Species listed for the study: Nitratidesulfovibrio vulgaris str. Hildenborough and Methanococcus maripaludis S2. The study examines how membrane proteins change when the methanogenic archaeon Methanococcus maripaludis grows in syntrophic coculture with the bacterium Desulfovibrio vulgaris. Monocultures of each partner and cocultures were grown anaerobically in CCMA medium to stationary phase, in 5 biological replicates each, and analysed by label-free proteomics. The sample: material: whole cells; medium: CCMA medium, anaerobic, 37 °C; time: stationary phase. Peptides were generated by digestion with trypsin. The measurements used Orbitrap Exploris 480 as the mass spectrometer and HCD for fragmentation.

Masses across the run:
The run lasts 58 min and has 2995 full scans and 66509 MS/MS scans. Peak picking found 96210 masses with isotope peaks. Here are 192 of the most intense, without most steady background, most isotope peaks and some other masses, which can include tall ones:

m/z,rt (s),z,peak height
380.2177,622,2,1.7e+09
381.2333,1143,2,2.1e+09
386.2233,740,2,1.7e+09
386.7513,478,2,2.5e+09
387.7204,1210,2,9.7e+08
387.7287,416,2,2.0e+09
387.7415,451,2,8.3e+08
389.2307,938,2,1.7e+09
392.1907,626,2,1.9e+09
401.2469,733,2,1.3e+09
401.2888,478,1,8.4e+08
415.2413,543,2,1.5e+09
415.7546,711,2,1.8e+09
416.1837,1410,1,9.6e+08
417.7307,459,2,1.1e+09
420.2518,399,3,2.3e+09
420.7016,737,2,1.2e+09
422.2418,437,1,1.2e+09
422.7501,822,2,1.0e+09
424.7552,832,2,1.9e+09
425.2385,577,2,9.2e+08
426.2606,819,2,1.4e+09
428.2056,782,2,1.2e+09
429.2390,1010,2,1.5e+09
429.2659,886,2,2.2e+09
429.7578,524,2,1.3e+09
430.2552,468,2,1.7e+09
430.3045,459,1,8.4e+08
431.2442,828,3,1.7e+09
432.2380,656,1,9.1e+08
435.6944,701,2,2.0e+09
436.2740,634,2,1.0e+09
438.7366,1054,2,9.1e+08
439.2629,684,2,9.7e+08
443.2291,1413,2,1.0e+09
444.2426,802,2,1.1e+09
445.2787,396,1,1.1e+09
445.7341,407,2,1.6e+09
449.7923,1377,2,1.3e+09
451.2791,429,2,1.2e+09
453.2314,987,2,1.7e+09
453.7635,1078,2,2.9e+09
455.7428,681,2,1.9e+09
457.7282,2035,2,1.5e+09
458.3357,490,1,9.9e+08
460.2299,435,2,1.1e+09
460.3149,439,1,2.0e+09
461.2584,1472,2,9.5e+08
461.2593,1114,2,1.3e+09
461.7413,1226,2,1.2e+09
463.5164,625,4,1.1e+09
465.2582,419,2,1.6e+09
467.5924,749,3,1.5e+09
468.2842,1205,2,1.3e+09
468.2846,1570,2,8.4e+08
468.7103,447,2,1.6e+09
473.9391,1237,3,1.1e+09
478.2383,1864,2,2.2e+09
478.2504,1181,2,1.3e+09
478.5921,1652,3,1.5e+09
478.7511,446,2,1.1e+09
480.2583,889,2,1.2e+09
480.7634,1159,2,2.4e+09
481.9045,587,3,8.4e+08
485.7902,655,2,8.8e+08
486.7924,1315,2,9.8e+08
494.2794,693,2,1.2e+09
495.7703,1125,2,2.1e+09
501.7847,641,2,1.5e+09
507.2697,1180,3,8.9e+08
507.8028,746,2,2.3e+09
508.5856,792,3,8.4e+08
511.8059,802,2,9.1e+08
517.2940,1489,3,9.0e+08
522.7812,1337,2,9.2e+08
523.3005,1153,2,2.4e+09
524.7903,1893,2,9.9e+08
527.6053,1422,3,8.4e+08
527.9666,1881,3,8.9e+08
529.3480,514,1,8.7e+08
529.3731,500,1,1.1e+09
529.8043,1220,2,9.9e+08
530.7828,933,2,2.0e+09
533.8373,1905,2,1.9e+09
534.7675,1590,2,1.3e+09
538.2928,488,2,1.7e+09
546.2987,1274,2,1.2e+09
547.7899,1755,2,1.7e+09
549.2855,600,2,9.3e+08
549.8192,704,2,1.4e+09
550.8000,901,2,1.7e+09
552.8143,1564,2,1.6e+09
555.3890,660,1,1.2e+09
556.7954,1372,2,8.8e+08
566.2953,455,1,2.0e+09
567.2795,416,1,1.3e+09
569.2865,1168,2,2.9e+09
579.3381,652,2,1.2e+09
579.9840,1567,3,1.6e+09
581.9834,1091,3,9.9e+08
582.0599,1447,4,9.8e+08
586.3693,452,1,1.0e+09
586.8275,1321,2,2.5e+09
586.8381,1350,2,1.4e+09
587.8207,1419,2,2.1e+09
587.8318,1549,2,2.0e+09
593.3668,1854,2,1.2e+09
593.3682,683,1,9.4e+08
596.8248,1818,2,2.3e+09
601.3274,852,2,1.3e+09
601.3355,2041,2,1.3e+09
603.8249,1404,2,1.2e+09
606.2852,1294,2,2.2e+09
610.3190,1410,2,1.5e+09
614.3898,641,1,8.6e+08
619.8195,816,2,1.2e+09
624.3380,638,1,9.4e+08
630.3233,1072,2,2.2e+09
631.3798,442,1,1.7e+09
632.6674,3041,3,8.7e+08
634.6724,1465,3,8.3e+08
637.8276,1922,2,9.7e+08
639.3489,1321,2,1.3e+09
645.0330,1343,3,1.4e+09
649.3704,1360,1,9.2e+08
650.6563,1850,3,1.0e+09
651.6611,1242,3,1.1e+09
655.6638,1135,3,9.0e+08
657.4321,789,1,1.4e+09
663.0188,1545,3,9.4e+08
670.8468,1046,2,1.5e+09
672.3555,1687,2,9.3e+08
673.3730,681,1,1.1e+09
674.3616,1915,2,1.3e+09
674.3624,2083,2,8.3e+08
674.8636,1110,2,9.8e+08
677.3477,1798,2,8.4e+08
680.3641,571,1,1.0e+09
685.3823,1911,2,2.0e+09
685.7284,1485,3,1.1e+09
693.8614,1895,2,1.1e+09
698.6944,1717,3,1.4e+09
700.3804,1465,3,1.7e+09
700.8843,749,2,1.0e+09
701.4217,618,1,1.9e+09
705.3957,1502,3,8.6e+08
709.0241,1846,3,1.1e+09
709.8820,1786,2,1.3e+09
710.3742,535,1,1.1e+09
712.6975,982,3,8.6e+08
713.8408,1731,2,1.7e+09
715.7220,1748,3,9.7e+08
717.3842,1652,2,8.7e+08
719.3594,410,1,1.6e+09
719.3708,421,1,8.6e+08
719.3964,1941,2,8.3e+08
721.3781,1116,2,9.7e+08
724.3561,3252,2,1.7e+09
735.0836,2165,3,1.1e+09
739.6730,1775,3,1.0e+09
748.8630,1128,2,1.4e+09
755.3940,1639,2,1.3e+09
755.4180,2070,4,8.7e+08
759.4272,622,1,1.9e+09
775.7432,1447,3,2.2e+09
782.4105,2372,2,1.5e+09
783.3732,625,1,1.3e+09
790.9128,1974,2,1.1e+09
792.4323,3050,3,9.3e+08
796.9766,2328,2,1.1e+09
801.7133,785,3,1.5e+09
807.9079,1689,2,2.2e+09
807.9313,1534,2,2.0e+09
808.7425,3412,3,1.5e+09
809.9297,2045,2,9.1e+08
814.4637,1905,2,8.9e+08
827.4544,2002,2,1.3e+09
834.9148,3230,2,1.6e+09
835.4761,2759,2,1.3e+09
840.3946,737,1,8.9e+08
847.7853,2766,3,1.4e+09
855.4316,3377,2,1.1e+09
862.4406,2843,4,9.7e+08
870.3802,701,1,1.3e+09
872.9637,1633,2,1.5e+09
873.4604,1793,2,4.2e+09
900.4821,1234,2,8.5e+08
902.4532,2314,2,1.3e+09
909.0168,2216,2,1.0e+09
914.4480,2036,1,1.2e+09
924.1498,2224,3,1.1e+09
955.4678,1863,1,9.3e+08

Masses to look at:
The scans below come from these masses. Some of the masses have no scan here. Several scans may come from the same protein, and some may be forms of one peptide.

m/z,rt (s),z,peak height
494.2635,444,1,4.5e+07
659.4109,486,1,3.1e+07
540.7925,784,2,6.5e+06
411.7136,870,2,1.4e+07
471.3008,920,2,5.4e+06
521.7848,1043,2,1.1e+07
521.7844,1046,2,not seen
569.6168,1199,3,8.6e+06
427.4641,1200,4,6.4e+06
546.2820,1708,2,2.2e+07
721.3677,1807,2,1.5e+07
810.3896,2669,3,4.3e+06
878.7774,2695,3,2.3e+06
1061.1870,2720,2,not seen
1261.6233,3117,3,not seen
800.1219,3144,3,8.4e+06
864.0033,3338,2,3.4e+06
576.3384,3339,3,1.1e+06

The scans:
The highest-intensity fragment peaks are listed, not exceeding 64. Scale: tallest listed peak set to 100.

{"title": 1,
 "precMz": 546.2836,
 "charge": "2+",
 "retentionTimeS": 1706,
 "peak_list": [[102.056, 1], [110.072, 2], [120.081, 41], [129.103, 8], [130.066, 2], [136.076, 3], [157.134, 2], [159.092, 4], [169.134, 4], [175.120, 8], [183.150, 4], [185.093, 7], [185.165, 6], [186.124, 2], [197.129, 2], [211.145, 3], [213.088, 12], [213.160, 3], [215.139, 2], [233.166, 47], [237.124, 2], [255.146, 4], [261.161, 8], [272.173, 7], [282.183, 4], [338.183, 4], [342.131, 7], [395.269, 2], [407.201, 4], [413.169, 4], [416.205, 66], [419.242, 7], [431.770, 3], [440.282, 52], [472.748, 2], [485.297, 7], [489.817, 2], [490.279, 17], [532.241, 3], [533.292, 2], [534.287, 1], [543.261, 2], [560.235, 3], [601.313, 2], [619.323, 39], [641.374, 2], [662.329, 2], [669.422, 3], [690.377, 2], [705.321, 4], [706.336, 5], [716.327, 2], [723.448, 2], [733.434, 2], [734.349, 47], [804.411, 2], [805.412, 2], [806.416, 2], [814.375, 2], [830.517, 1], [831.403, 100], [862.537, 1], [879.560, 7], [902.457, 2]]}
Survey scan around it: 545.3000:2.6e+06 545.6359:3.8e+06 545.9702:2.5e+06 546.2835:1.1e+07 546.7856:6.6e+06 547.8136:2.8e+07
What each peak is: 102.056: imm E, 120.081: imm F, 175.120: y1, 183.150: int LP-CO, 185.093: int PD-CO, 211.145: int LP, 213.088: int PD, 233.166: a2, 255.146: y2-NH3, 261.161: b2, 272.173: y2, 342.131: int PDE, 407.201: y7-H2O 2+, 413.169: int PDEA, 416.205: y7 2+, 419.242: y3, 472.748: y8 2+, 490.279: y4, 560.235: int PDEAF, 601.313: y5-H2O, 619.323: y5, 734.349: y6, 814.375: y7-NH3, 831.403: y7
Hits:
1) FLPDEAFPR (prob. 99%)

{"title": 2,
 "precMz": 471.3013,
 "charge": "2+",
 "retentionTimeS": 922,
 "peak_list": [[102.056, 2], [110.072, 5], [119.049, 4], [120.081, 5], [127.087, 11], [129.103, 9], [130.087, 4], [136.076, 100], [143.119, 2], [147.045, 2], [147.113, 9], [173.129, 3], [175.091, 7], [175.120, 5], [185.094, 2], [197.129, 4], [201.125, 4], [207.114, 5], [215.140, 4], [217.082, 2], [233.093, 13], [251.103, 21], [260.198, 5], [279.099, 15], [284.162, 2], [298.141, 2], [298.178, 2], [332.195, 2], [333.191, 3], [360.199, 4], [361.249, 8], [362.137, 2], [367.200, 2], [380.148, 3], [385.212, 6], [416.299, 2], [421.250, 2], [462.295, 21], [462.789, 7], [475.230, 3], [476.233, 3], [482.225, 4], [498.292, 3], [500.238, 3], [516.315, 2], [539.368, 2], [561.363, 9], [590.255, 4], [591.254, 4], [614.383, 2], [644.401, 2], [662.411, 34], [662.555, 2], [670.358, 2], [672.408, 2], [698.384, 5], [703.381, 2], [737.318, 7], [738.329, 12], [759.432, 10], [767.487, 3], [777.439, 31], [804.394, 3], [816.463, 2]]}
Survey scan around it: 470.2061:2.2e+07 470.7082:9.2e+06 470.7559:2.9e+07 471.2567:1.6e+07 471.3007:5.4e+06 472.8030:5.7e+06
What each peak is: nothing assigned
Hits: no peptide assigned
Seems to contain ions of: YDTVTTLK, 2+, precursor 470.76. Ions: 147.113: y1, 260.198: y2, 279.099: b2, 380.148: b3, 462.295: y4, 561.363: y5, 662.411: y6, 777.439: y7

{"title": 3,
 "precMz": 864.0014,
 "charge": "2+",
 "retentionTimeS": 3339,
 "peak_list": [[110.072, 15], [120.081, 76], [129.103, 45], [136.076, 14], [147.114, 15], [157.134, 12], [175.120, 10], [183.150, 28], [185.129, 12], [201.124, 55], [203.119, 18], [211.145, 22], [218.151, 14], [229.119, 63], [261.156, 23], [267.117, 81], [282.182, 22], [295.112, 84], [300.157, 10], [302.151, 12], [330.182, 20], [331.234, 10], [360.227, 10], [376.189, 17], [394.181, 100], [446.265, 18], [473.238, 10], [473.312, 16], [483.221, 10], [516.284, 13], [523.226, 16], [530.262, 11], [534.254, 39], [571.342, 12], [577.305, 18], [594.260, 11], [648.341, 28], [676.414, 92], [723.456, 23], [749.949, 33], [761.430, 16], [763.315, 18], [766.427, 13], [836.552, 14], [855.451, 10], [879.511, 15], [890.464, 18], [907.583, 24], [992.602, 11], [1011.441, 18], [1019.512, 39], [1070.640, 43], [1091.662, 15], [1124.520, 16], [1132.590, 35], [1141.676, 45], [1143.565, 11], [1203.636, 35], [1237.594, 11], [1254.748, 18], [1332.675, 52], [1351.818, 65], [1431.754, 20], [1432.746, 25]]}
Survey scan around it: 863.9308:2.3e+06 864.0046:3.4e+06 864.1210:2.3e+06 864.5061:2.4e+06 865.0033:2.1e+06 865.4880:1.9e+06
What each peak is: 110.072: imm H, 120.081: imm F, 129.103: y1-H2O, 136.076: imm Y, 147.114: y1, 201.124: a2, 229.119: b2, 261.156: y2, 282.182: int PLA, 360.227: y3, 376.189: b3, 473.238: b4, 473.312: y4, 516.284: int PLAYA, 571.342: y10 2+, 676.414: y12 2+, 723.456: y6, 749.949: y13 2+, 907.583: y8, 1070.640: y9, 1141.676: y10, 1351.818: y12
Hits:
1) DIFPLAYAIHILVNK (prob. 99%)
Another precursor seems to contribute: M(ox)FVEALEEIAMDIAK, 2+, precursor 863.43. Ions: 218.151: y2, 295.112: b2, 331.234: y3, 394.181: b3, 446.265: y4, 523.226: b4, 577.305: y5, 594.260: b5, 648.341: y6, 761.430: y7, 1019.512: y9, 1203.636: y11, 1332.675: y12, 1431.754: y13

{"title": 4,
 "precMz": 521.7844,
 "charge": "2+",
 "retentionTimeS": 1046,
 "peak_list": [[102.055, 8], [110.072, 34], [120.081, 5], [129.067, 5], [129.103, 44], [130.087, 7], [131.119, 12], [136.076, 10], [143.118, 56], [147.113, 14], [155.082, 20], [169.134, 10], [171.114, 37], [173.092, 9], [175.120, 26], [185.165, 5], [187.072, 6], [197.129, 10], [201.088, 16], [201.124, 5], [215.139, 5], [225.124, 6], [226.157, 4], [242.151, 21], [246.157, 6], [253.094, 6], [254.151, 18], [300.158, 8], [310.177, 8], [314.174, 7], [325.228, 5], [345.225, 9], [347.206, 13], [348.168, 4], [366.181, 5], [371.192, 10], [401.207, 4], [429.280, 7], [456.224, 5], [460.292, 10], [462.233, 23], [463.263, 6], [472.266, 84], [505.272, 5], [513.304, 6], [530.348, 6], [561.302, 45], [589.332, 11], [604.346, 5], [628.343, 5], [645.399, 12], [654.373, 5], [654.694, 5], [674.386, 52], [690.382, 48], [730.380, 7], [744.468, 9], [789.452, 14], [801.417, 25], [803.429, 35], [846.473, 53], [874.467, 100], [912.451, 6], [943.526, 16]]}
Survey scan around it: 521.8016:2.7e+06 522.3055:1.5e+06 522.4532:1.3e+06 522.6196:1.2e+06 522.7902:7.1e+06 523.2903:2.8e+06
What each peak is: 129.103: y1-H2O, 130.087: y1-NH3, 136.076: imm Y, 147.113: y1, 225.124: b2-NH3, 242.151: b2, 310.177: y2, 730.380: y6, 801.417: y7, 912.451: y8-NH3
Hits:
1) LQATGYVYK (prob. 90%)

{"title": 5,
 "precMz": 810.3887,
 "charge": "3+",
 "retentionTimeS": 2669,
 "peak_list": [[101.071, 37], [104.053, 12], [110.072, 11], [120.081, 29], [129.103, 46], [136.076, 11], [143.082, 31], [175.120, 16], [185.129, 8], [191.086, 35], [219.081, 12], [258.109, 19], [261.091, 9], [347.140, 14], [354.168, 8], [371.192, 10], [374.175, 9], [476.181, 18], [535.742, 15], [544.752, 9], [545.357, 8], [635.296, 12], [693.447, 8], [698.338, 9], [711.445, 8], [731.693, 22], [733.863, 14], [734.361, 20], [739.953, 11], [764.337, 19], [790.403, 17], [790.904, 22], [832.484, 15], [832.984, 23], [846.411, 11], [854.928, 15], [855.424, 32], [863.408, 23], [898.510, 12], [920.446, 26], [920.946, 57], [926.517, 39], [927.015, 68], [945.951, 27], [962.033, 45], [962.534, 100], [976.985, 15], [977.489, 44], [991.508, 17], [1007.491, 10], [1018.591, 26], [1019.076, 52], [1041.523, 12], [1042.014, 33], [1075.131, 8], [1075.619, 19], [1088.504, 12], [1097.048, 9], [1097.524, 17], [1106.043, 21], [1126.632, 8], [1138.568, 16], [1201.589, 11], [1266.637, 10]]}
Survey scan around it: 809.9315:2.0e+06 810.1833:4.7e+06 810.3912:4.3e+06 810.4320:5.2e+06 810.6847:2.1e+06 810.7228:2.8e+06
What each peak is: 101.071: imm Q, 104.053: imm M, 120.081: imm F, 175.120: y1, 191.086: a2, 219.081: b2, 347.140: b3, 371.192: int QEL, 374.175: int ELM, 476.181: b4, 635.296: y6, 698.338: y12 2+, 733.863: y13 2+, 734.361: y13 2+ 13C, 764.337: y7, 790.403: y14 2+, 790.904: y14 2+ 13C, 846.411: y15-NH3 2+, 854.928: y15 2+, 855.424: y15 2+ 13C, 863.408: y8, 920.446: y16 2+, 920.946: y16 2+ 13C, 945.951: b16-NH3 2+, 976.985: y17 2+, 977.489: y17 2+ 13C, 991.508: y9, 1041.523: y18 2+, 1138.568: y10, 1266.637: y11
Hits:
1) SMQELMELAEQFKVENASGMR with an M+1 precursor (prob. 99%)

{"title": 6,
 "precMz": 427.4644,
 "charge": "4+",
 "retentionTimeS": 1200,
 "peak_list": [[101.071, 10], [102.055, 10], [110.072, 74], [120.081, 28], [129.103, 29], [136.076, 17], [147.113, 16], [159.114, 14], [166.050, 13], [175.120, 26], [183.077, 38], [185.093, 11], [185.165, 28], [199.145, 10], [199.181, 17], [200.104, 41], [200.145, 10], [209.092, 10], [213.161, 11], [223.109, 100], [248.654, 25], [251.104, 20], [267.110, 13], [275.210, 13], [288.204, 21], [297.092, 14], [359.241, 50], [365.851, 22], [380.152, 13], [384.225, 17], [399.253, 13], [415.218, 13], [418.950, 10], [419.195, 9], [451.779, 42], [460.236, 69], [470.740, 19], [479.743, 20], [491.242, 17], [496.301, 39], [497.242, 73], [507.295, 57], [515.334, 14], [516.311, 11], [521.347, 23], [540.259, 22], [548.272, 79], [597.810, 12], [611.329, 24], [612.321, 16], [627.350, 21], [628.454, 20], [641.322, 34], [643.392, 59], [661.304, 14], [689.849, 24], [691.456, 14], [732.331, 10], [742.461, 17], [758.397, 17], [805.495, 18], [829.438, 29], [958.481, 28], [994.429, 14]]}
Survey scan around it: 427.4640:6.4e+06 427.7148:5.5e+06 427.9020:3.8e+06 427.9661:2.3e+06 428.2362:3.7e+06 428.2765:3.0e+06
What each peak is: 101.071: imm Q, 102.055: imm E, 110.072: imm H, 120.081: imm F, 175.120: y1, 183.077: b2-NH3, 185.093: int PS, 200.104: b2, 248.654: y4 2+, 267.110: int HE, 288.204: y2, 359.241: y3, 365.851: y9 3+, 415.218: y7 2+, 460.236: y12 3+, 470.740: y8-H2O 2+, 479.743: y8 2+, 496.301: y4, 548.272: y9 2+, 597.810: y10 2+, 611.329: y5, 641.322: y11 2+, 689.849: y12 2+, 732.331: b7-NH3, 758.397: y6, 829.438: y7, 958.481: y8
Hits:
1) AQEPSVHEAFDHALR (prob. 99%)

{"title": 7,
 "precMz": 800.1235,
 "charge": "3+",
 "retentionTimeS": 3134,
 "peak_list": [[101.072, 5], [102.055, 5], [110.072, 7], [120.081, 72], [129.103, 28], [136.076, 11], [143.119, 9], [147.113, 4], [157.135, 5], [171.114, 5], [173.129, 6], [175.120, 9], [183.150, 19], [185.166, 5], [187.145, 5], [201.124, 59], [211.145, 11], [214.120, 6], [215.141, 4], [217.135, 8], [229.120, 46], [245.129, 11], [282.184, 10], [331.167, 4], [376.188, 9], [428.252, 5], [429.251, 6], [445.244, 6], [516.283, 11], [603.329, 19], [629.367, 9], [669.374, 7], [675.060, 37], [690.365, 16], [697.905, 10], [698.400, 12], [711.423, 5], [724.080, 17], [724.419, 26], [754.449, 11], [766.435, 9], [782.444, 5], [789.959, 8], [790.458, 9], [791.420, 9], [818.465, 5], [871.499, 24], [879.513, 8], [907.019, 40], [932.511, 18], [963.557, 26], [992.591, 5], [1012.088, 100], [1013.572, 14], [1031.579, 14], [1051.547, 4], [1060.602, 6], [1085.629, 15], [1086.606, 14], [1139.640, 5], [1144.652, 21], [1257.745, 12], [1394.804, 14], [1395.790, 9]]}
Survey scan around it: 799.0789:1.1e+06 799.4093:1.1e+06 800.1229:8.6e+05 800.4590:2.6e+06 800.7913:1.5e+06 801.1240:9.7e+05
Against scan 3, this peptide measures about 671.36 Da heavier. The peaks in common include scan 3's b2 and b3. Moved by the same mass: scan 3's y1 to 818.465 (y7 here), y2 to 932.511 (y8 here), y3 to 1031.579 (y9 here), y4 to 1144.652 (y10 here), y6 to 1394.804 (y12 here).
What each peak is: 110.072: imm H, 120.081: imm F, 136.076: imm Y, 175.120: y1, 183.150: int PL-CO, 201.124: a2, 211.145: int PL, 214.120: int VN, 229.120: b2, 245.129: y4-NH3 2+, 282.184: int PLA, 376.188: b3, 429.251: int FPLA, 445.244: int PLAY, 516.283: y9 2+, 603.329: y5, 629.367: y11 2+, 675.060: y18 3+, 690.365: y6, 697.905: y12 2+, 698.400: y12 2+ 13C, 724.080: y19 3+, 724.419: y19 3+ 13C, 754.449: y13 2+, 782.444: b14-NH3 2+, 789.959: y14 2+, 790.458: y14 2+ 13C, 818.465: y7, 871.499: y15 2+, 907.019: y16 2+, 932.511: y8, 963.557: y17 2+, 1012.088: y18 2+, 1013.572: y9-H2O, 1031.579: y9, 1085.629: y19 2+, 1144.652: y10, 1257.745: y11, 1394.804: y12
Hits:
1) DIFPLAYAIHILVNKSPVTMR (prob. 99%)

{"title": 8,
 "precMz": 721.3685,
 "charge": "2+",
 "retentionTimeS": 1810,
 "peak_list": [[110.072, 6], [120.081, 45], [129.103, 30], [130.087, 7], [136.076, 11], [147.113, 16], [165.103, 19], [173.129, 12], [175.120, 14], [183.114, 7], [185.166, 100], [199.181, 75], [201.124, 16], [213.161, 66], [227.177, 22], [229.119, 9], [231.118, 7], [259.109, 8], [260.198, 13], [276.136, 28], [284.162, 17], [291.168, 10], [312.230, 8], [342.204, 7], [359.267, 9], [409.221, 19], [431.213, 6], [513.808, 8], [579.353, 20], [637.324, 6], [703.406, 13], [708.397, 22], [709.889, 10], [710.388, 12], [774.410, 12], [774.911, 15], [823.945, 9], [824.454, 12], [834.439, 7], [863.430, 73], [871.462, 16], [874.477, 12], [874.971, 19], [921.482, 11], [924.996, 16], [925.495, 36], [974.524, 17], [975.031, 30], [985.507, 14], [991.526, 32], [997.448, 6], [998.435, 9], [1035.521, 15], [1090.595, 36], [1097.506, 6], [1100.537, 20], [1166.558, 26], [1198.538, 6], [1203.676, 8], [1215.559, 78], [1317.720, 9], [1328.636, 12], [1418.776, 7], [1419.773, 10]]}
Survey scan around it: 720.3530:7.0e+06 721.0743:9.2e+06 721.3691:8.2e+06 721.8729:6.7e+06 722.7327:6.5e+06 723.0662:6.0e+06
What each peak is: 129.103: y1-H2O, 130.087: y1-NH3, 136.076: imm Y, 147.113: y1, 199.181: a2, 227.177: b2, 260.198: y2, 342.204: b3, 359.267: y3, 579.353: y5, 708.397: y6, 871.462: y7, 985.507: y8, 1100.537: y9, 1198.538: y10-NH3, 1215.559: y10, 1328.636: y11
Hits:
1) LLDDNYEGYVLK (prob. 65%)
2) LIDDNYEGYVLK (prob. 30%)
Another precursor seems to contribute: VIVTTVETNIVKPELDYAR, 3+, precursor 720.74. Ions: 175.120: y1, 213.161: b2, 312.230: b3, 409.221: y3, 863.430: y7, 991.526: y8, 1090.595: y9, 1203.676: y10, 1317.720: y11, 1418.776: y12

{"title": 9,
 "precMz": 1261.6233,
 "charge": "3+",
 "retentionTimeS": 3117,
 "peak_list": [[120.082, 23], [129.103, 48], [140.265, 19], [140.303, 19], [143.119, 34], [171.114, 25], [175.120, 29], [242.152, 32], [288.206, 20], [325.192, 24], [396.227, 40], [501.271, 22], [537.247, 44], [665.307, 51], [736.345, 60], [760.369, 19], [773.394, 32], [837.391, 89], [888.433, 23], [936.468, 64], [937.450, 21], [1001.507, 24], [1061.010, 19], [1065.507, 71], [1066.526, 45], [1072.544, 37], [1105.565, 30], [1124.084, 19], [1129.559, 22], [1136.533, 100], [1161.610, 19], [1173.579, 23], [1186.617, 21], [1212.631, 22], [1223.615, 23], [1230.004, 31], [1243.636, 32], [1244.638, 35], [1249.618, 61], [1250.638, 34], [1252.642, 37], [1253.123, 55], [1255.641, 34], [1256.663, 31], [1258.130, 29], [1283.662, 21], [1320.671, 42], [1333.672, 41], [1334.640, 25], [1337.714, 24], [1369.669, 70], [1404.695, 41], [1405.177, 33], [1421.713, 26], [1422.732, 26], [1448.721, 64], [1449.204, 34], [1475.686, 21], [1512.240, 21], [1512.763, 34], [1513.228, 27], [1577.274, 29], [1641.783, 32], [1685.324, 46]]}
What each peak is: nothing assigned
Hits: unassigned

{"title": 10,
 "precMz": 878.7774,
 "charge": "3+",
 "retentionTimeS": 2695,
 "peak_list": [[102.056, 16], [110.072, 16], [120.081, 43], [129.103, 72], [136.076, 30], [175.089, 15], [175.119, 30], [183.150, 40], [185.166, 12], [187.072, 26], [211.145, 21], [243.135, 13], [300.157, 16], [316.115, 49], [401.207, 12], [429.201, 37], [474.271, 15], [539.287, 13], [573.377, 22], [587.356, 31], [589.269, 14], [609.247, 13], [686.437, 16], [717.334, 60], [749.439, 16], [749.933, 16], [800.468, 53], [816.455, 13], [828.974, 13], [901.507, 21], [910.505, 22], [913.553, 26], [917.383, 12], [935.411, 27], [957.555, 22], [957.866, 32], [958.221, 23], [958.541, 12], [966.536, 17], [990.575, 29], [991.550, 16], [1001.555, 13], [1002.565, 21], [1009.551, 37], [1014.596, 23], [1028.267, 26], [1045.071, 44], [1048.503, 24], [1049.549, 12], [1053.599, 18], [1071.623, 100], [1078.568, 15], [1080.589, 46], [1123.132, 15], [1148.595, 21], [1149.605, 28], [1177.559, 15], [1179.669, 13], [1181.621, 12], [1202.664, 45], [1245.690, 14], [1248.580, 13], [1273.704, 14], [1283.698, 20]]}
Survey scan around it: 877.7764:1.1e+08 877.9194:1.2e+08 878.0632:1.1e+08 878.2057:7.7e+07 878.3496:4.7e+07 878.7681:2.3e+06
What each peak is: nothing assigned
Hits: unidentified

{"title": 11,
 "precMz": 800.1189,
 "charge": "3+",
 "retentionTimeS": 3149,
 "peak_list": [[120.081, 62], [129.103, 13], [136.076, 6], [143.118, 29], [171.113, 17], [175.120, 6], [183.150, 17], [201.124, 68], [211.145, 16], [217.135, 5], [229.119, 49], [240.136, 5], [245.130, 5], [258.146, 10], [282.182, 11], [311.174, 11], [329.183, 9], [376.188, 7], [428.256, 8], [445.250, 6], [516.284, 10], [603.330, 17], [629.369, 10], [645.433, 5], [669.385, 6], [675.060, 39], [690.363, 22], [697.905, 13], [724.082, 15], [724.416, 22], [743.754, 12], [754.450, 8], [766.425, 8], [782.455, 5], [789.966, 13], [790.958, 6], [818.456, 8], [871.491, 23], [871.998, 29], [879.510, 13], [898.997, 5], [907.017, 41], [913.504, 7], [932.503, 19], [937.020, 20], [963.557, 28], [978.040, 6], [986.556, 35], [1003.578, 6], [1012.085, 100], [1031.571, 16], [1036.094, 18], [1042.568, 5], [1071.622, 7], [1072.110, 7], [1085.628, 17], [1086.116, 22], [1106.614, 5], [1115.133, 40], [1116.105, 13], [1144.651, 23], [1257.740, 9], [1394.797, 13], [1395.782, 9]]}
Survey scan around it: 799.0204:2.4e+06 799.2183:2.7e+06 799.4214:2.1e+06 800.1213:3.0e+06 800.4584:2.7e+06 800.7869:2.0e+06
Same precursor as scan 7 and at about the same time. Shared peaks include that scan's y14 2+, y15 2+, y16 2+, y17 2+, y18 2+, y18 3+, y19 2+ and y19 3+.
What each peak is: 120.081: imm F, 136.076: imm Y, 175.120: y1, 183.150: int PL-CO, 201.124: a2, 211.145: int PL, 229.119: b2, 245.130: y4-NH3 2+, 282.182: int PLA, 376.188: b3, 516.284: y9 2+, 603.330: y5, 629.369: y11 2+, 675.060: y18 3+, 690.363: y6, 697.905: y12 2+, 724.082: y19 3+, 724.416: y19 3+ 13C, 754.450: y13 2+, 789.966: y14 2+, 790.958: b14 2+, 818.456: y7, 871.491: y15 2+, 871.998: y15 2+ 13C, 907.017: y16 2+, 932.503: y8, 963.557: y17 2+, 1003.578: y18-NH3 2+, 1012.085: y18 2+, 1031.571: y9, 1085.628: y19 2+, 1144.651: y10, 1257.740: y11, 1394.797: y12
Hits:
1) DIFPLAYAIHILVNKSPVTMR (prob. 99%)

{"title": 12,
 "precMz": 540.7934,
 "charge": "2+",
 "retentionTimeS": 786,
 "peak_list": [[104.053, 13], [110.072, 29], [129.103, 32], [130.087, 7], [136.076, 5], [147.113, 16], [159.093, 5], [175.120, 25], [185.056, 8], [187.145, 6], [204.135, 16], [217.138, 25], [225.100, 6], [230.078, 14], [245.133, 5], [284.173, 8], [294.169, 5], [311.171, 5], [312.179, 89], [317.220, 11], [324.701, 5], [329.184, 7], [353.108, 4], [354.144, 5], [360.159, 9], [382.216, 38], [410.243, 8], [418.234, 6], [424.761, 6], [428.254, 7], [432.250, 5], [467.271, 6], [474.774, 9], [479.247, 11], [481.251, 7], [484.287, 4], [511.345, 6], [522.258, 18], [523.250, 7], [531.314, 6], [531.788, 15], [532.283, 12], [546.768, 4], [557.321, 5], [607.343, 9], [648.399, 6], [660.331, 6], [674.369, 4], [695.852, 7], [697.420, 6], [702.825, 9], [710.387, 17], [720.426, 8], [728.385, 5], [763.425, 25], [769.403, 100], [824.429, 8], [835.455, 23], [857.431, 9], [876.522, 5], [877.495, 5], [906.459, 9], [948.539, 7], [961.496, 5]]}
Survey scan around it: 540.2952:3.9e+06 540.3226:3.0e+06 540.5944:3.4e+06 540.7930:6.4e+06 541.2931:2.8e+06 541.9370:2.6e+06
What each peak is: 104.053: imm M, 129.103: y1-H2O, 130.087: y1-NH3, 147.113: y1, 217.138: a2, 245.133: b2, 360.159: b3, 418.234: y8 2+, 474.774: y9 2+, 479.247: y5, 607.343: y6, 720.426: y7, 835.455: y8, 948.539: y9
Hits:
1) MLDLKGTSSK with an M+1 precursor (prob. 99%)

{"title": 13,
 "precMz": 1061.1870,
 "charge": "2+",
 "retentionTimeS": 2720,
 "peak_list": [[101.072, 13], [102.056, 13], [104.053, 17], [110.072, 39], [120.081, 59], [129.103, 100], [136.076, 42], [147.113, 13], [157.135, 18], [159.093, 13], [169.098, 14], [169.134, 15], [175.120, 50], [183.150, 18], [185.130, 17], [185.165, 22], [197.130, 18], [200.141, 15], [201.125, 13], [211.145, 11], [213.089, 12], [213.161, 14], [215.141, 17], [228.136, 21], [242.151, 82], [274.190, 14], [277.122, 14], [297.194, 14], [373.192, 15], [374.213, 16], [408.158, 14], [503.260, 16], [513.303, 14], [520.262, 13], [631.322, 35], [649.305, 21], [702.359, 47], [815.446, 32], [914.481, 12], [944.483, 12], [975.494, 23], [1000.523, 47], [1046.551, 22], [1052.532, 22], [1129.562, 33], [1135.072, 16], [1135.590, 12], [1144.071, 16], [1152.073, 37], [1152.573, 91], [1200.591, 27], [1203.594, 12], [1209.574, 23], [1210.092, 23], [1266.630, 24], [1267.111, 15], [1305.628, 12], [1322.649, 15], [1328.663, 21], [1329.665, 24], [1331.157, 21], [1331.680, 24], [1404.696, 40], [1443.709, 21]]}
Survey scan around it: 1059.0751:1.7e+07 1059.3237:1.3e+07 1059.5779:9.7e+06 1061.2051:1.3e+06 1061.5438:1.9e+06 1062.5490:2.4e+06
What each peak is: nothing assigned
Hits: no peptide assigned

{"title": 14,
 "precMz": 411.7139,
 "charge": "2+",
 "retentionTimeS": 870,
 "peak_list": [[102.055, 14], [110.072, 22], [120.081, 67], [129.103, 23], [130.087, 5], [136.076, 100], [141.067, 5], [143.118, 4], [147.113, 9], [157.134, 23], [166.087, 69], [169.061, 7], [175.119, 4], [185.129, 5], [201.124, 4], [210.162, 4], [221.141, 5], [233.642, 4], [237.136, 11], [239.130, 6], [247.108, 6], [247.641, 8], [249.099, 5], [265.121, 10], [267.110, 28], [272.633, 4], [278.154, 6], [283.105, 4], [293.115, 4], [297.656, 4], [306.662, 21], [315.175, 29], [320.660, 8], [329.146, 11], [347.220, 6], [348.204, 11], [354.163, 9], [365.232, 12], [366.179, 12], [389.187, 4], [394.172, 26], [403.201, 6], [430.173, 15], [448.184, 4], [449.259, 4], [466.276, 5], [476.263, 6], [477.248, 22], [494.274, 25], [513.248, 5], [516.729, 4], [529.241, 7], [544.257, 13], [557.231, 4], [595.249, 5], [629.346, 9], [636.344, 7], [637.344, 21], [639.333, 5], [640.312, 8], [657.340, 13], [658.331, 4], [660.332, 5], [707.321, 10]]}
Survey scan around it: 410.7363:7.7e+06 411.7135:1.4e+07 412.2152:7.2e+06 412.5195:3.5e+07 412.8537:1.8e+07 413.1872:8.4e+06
What each peak is: nothing assigned
Hits: no reliable match

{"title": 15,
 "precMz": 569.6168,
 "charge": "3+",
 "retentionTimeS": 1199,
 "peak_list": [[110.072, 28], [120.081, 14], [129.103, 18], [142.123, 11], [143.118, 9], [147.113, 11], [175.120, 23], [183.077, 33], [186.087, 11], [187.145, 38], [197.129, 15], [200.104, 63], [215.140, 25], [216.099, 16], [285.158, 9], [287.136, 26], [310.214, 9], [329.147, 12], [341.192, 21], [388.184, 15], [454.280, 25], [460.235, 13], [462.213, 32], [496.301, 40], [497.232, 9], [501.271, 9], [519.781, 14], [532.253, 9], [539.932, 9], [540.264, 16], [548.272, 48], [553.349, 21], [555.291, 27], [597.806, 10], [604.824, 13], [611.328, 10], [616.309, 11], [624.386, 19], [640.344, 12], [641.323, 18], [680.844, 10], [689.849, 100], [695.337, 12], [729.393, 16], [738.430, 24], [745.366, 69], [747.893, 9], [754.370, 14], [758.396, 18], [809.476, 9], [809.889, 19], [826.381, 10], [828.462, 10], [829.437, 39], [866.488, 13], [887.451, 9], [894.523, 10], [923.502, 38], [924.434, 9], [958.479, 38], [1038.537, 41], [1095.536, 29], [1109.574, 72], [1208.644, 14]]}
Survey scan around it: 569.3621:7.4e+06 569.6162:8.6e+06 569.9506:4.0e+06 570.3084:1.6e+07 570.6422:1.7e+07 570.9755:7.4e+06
The same neutral mass as scan 6, at another charge and at about the same time. Shared peaks include that scan's y6, y7, y8, y9 2+, y10 2+, y11 2+, y12 2+ and y12 3+.
What each peak is: 110.072: imm H, 120.081: imm F, 175.120: y1, 183.077: b2-NH3, 200.104: b2, 329.147: b3, 460.235: y12 3+, 496.301: y4, 548.272: y9 2+, 597.806: y10 2+, 611.328: y5, 641.323: y11 2+, 680.844: y12-H2O 2+, 689.849: y12 2+, 745.366: y13-H2O 2+, 754.370: y13 2+, 758.396: y6, 809.889: y14-NH3 2+, 829.437: y7, 958.479: y8, 1095.536: y9
Hits:
1) AQEPSVHEAFDHALR (prob. 99%)
Another precursor seems to contribute: ITTNAVADGGANAVLGHK, 3+, precursor 570.31. Ions: 147.113: y1, 215.140: b2, 341.192: y3, 454.280: y4, 501.271: b5, 553.349: y5, 624.386: y6, 738.430: y7, 866.488: y9, 1038.537: y11, 1109.574: y12, 1208.644: y13

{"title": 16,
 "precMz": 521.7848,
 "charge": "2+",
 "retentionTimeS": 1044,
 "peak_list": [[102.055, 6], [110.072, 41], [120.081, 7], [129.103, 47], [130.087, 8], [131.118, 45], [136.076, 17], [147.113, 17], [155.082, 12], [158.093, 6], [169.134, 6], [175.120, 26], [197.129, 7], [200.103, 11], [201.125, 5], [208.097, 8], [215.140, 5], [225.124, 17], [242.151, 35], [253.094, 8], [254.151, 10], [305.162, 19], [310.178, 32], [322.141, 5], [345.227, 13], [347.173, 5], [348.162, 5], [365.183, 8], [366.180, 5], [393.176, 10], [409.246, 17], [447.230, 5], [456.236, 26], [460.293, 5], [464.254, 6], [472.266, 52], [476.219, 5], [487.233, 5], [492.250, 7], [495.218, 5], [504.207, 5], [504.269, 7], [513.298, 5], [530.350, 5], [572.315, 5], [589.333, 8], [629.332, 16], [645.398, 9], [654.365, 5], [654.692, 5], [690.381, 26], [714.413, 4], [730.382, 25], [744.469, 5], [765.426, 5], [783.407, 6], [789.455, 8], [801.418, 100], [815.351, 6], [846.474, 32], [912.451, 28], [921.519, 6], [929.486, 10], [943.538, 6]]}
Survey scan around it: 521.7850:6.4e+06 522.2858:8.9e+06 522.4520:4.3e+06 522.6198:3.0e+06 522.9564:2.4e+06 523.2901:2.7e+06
The same precursor as scan 4 and at about the same time. Recurring here: scan 4's b2, y1, y2, y6 and y7.
What each peak is: 129.103: y1-H2O, 130.087: y1-NH3, 136.076: imm Y, 147.113: y1, 225.124: b2-NH3, 242.151: b2, 310.178: y2, 322.141: int TGY, 393.176: int ATGY, 409.246: y3, 456.236: y8-H2O 2+, 572.315: y4, 629.332: y5, 730.382: y6, 783.407: y7-H2O, 801.418: y7, 912.451: y8-NH3, 929.486: y8
Hits:
1) LQATGYVYK (prob. 99%)

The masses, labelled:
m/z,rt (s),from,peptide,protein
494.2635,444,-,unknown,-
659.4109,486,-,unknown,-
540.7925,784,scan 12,MLDLKGTSSK with an M+1 precursor,Conserved hypothetical archaeal protein (Q6M0G0)
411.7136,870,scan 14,unknown,-
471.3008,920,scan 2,unknown,-
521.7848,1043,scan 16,LQATGYVYK,Lipoprotein (Q727S4)
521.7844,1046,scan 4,LQATGYVYK,Lipoprotein (Q727S4)
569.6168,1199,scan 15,AQEPSVHEAFDHALR,Lipoprotein (Q727S4)
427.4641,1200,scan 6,AQEPSVHEAFDHALR,Lipoprotein (Q727S4)
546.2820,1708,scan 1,FLPDEAFPR,Conserved hypothetical archaeal protein (Q6M0G0)
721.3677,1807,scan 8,LLDDNYEGYVLK (I or L uncertain),Conserved hypothetical archaeal protein (Q6M0G0)
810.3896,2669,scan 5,SMQELMELAEQFKVENASGMR with an M+1 precursor,rho
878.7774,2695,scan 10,unknown,-
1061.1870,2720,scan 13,unknown,-
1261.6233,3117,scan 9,unknown,-
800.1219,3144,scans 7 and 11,DIFPLAYAIHILVNKSPVTMR,Conserved hypothetical archaeal protein (Q6M0G0)
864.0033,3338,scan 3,DIFPLAYAIHILVNK,Conserved hypothetical archaeal protein (Q6M0G0)
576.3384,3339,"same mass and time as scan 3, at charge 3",DIFPLAYAIHILVNK,Conserved hypothetical archaeal protein (Q6M0G0)

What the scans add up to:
- Scans 1, 3, 7, 8, 11 and 12: 5 peptides of Conserved hypothetical archaeal protein (MMP0311, Q6M0G0, Methanococcus maripaludis). These scans cover residues 1-31, 45-56 and 119-127 of its 127 residues.
- Scans 4, 6, 15 and 16: 2 peptides of Lipoprotein (DVU_2781, Q727S4, Nitratidesulfovibrio vulgaris). These scans cover residues 109-123 and 146-154 of its 188 residues.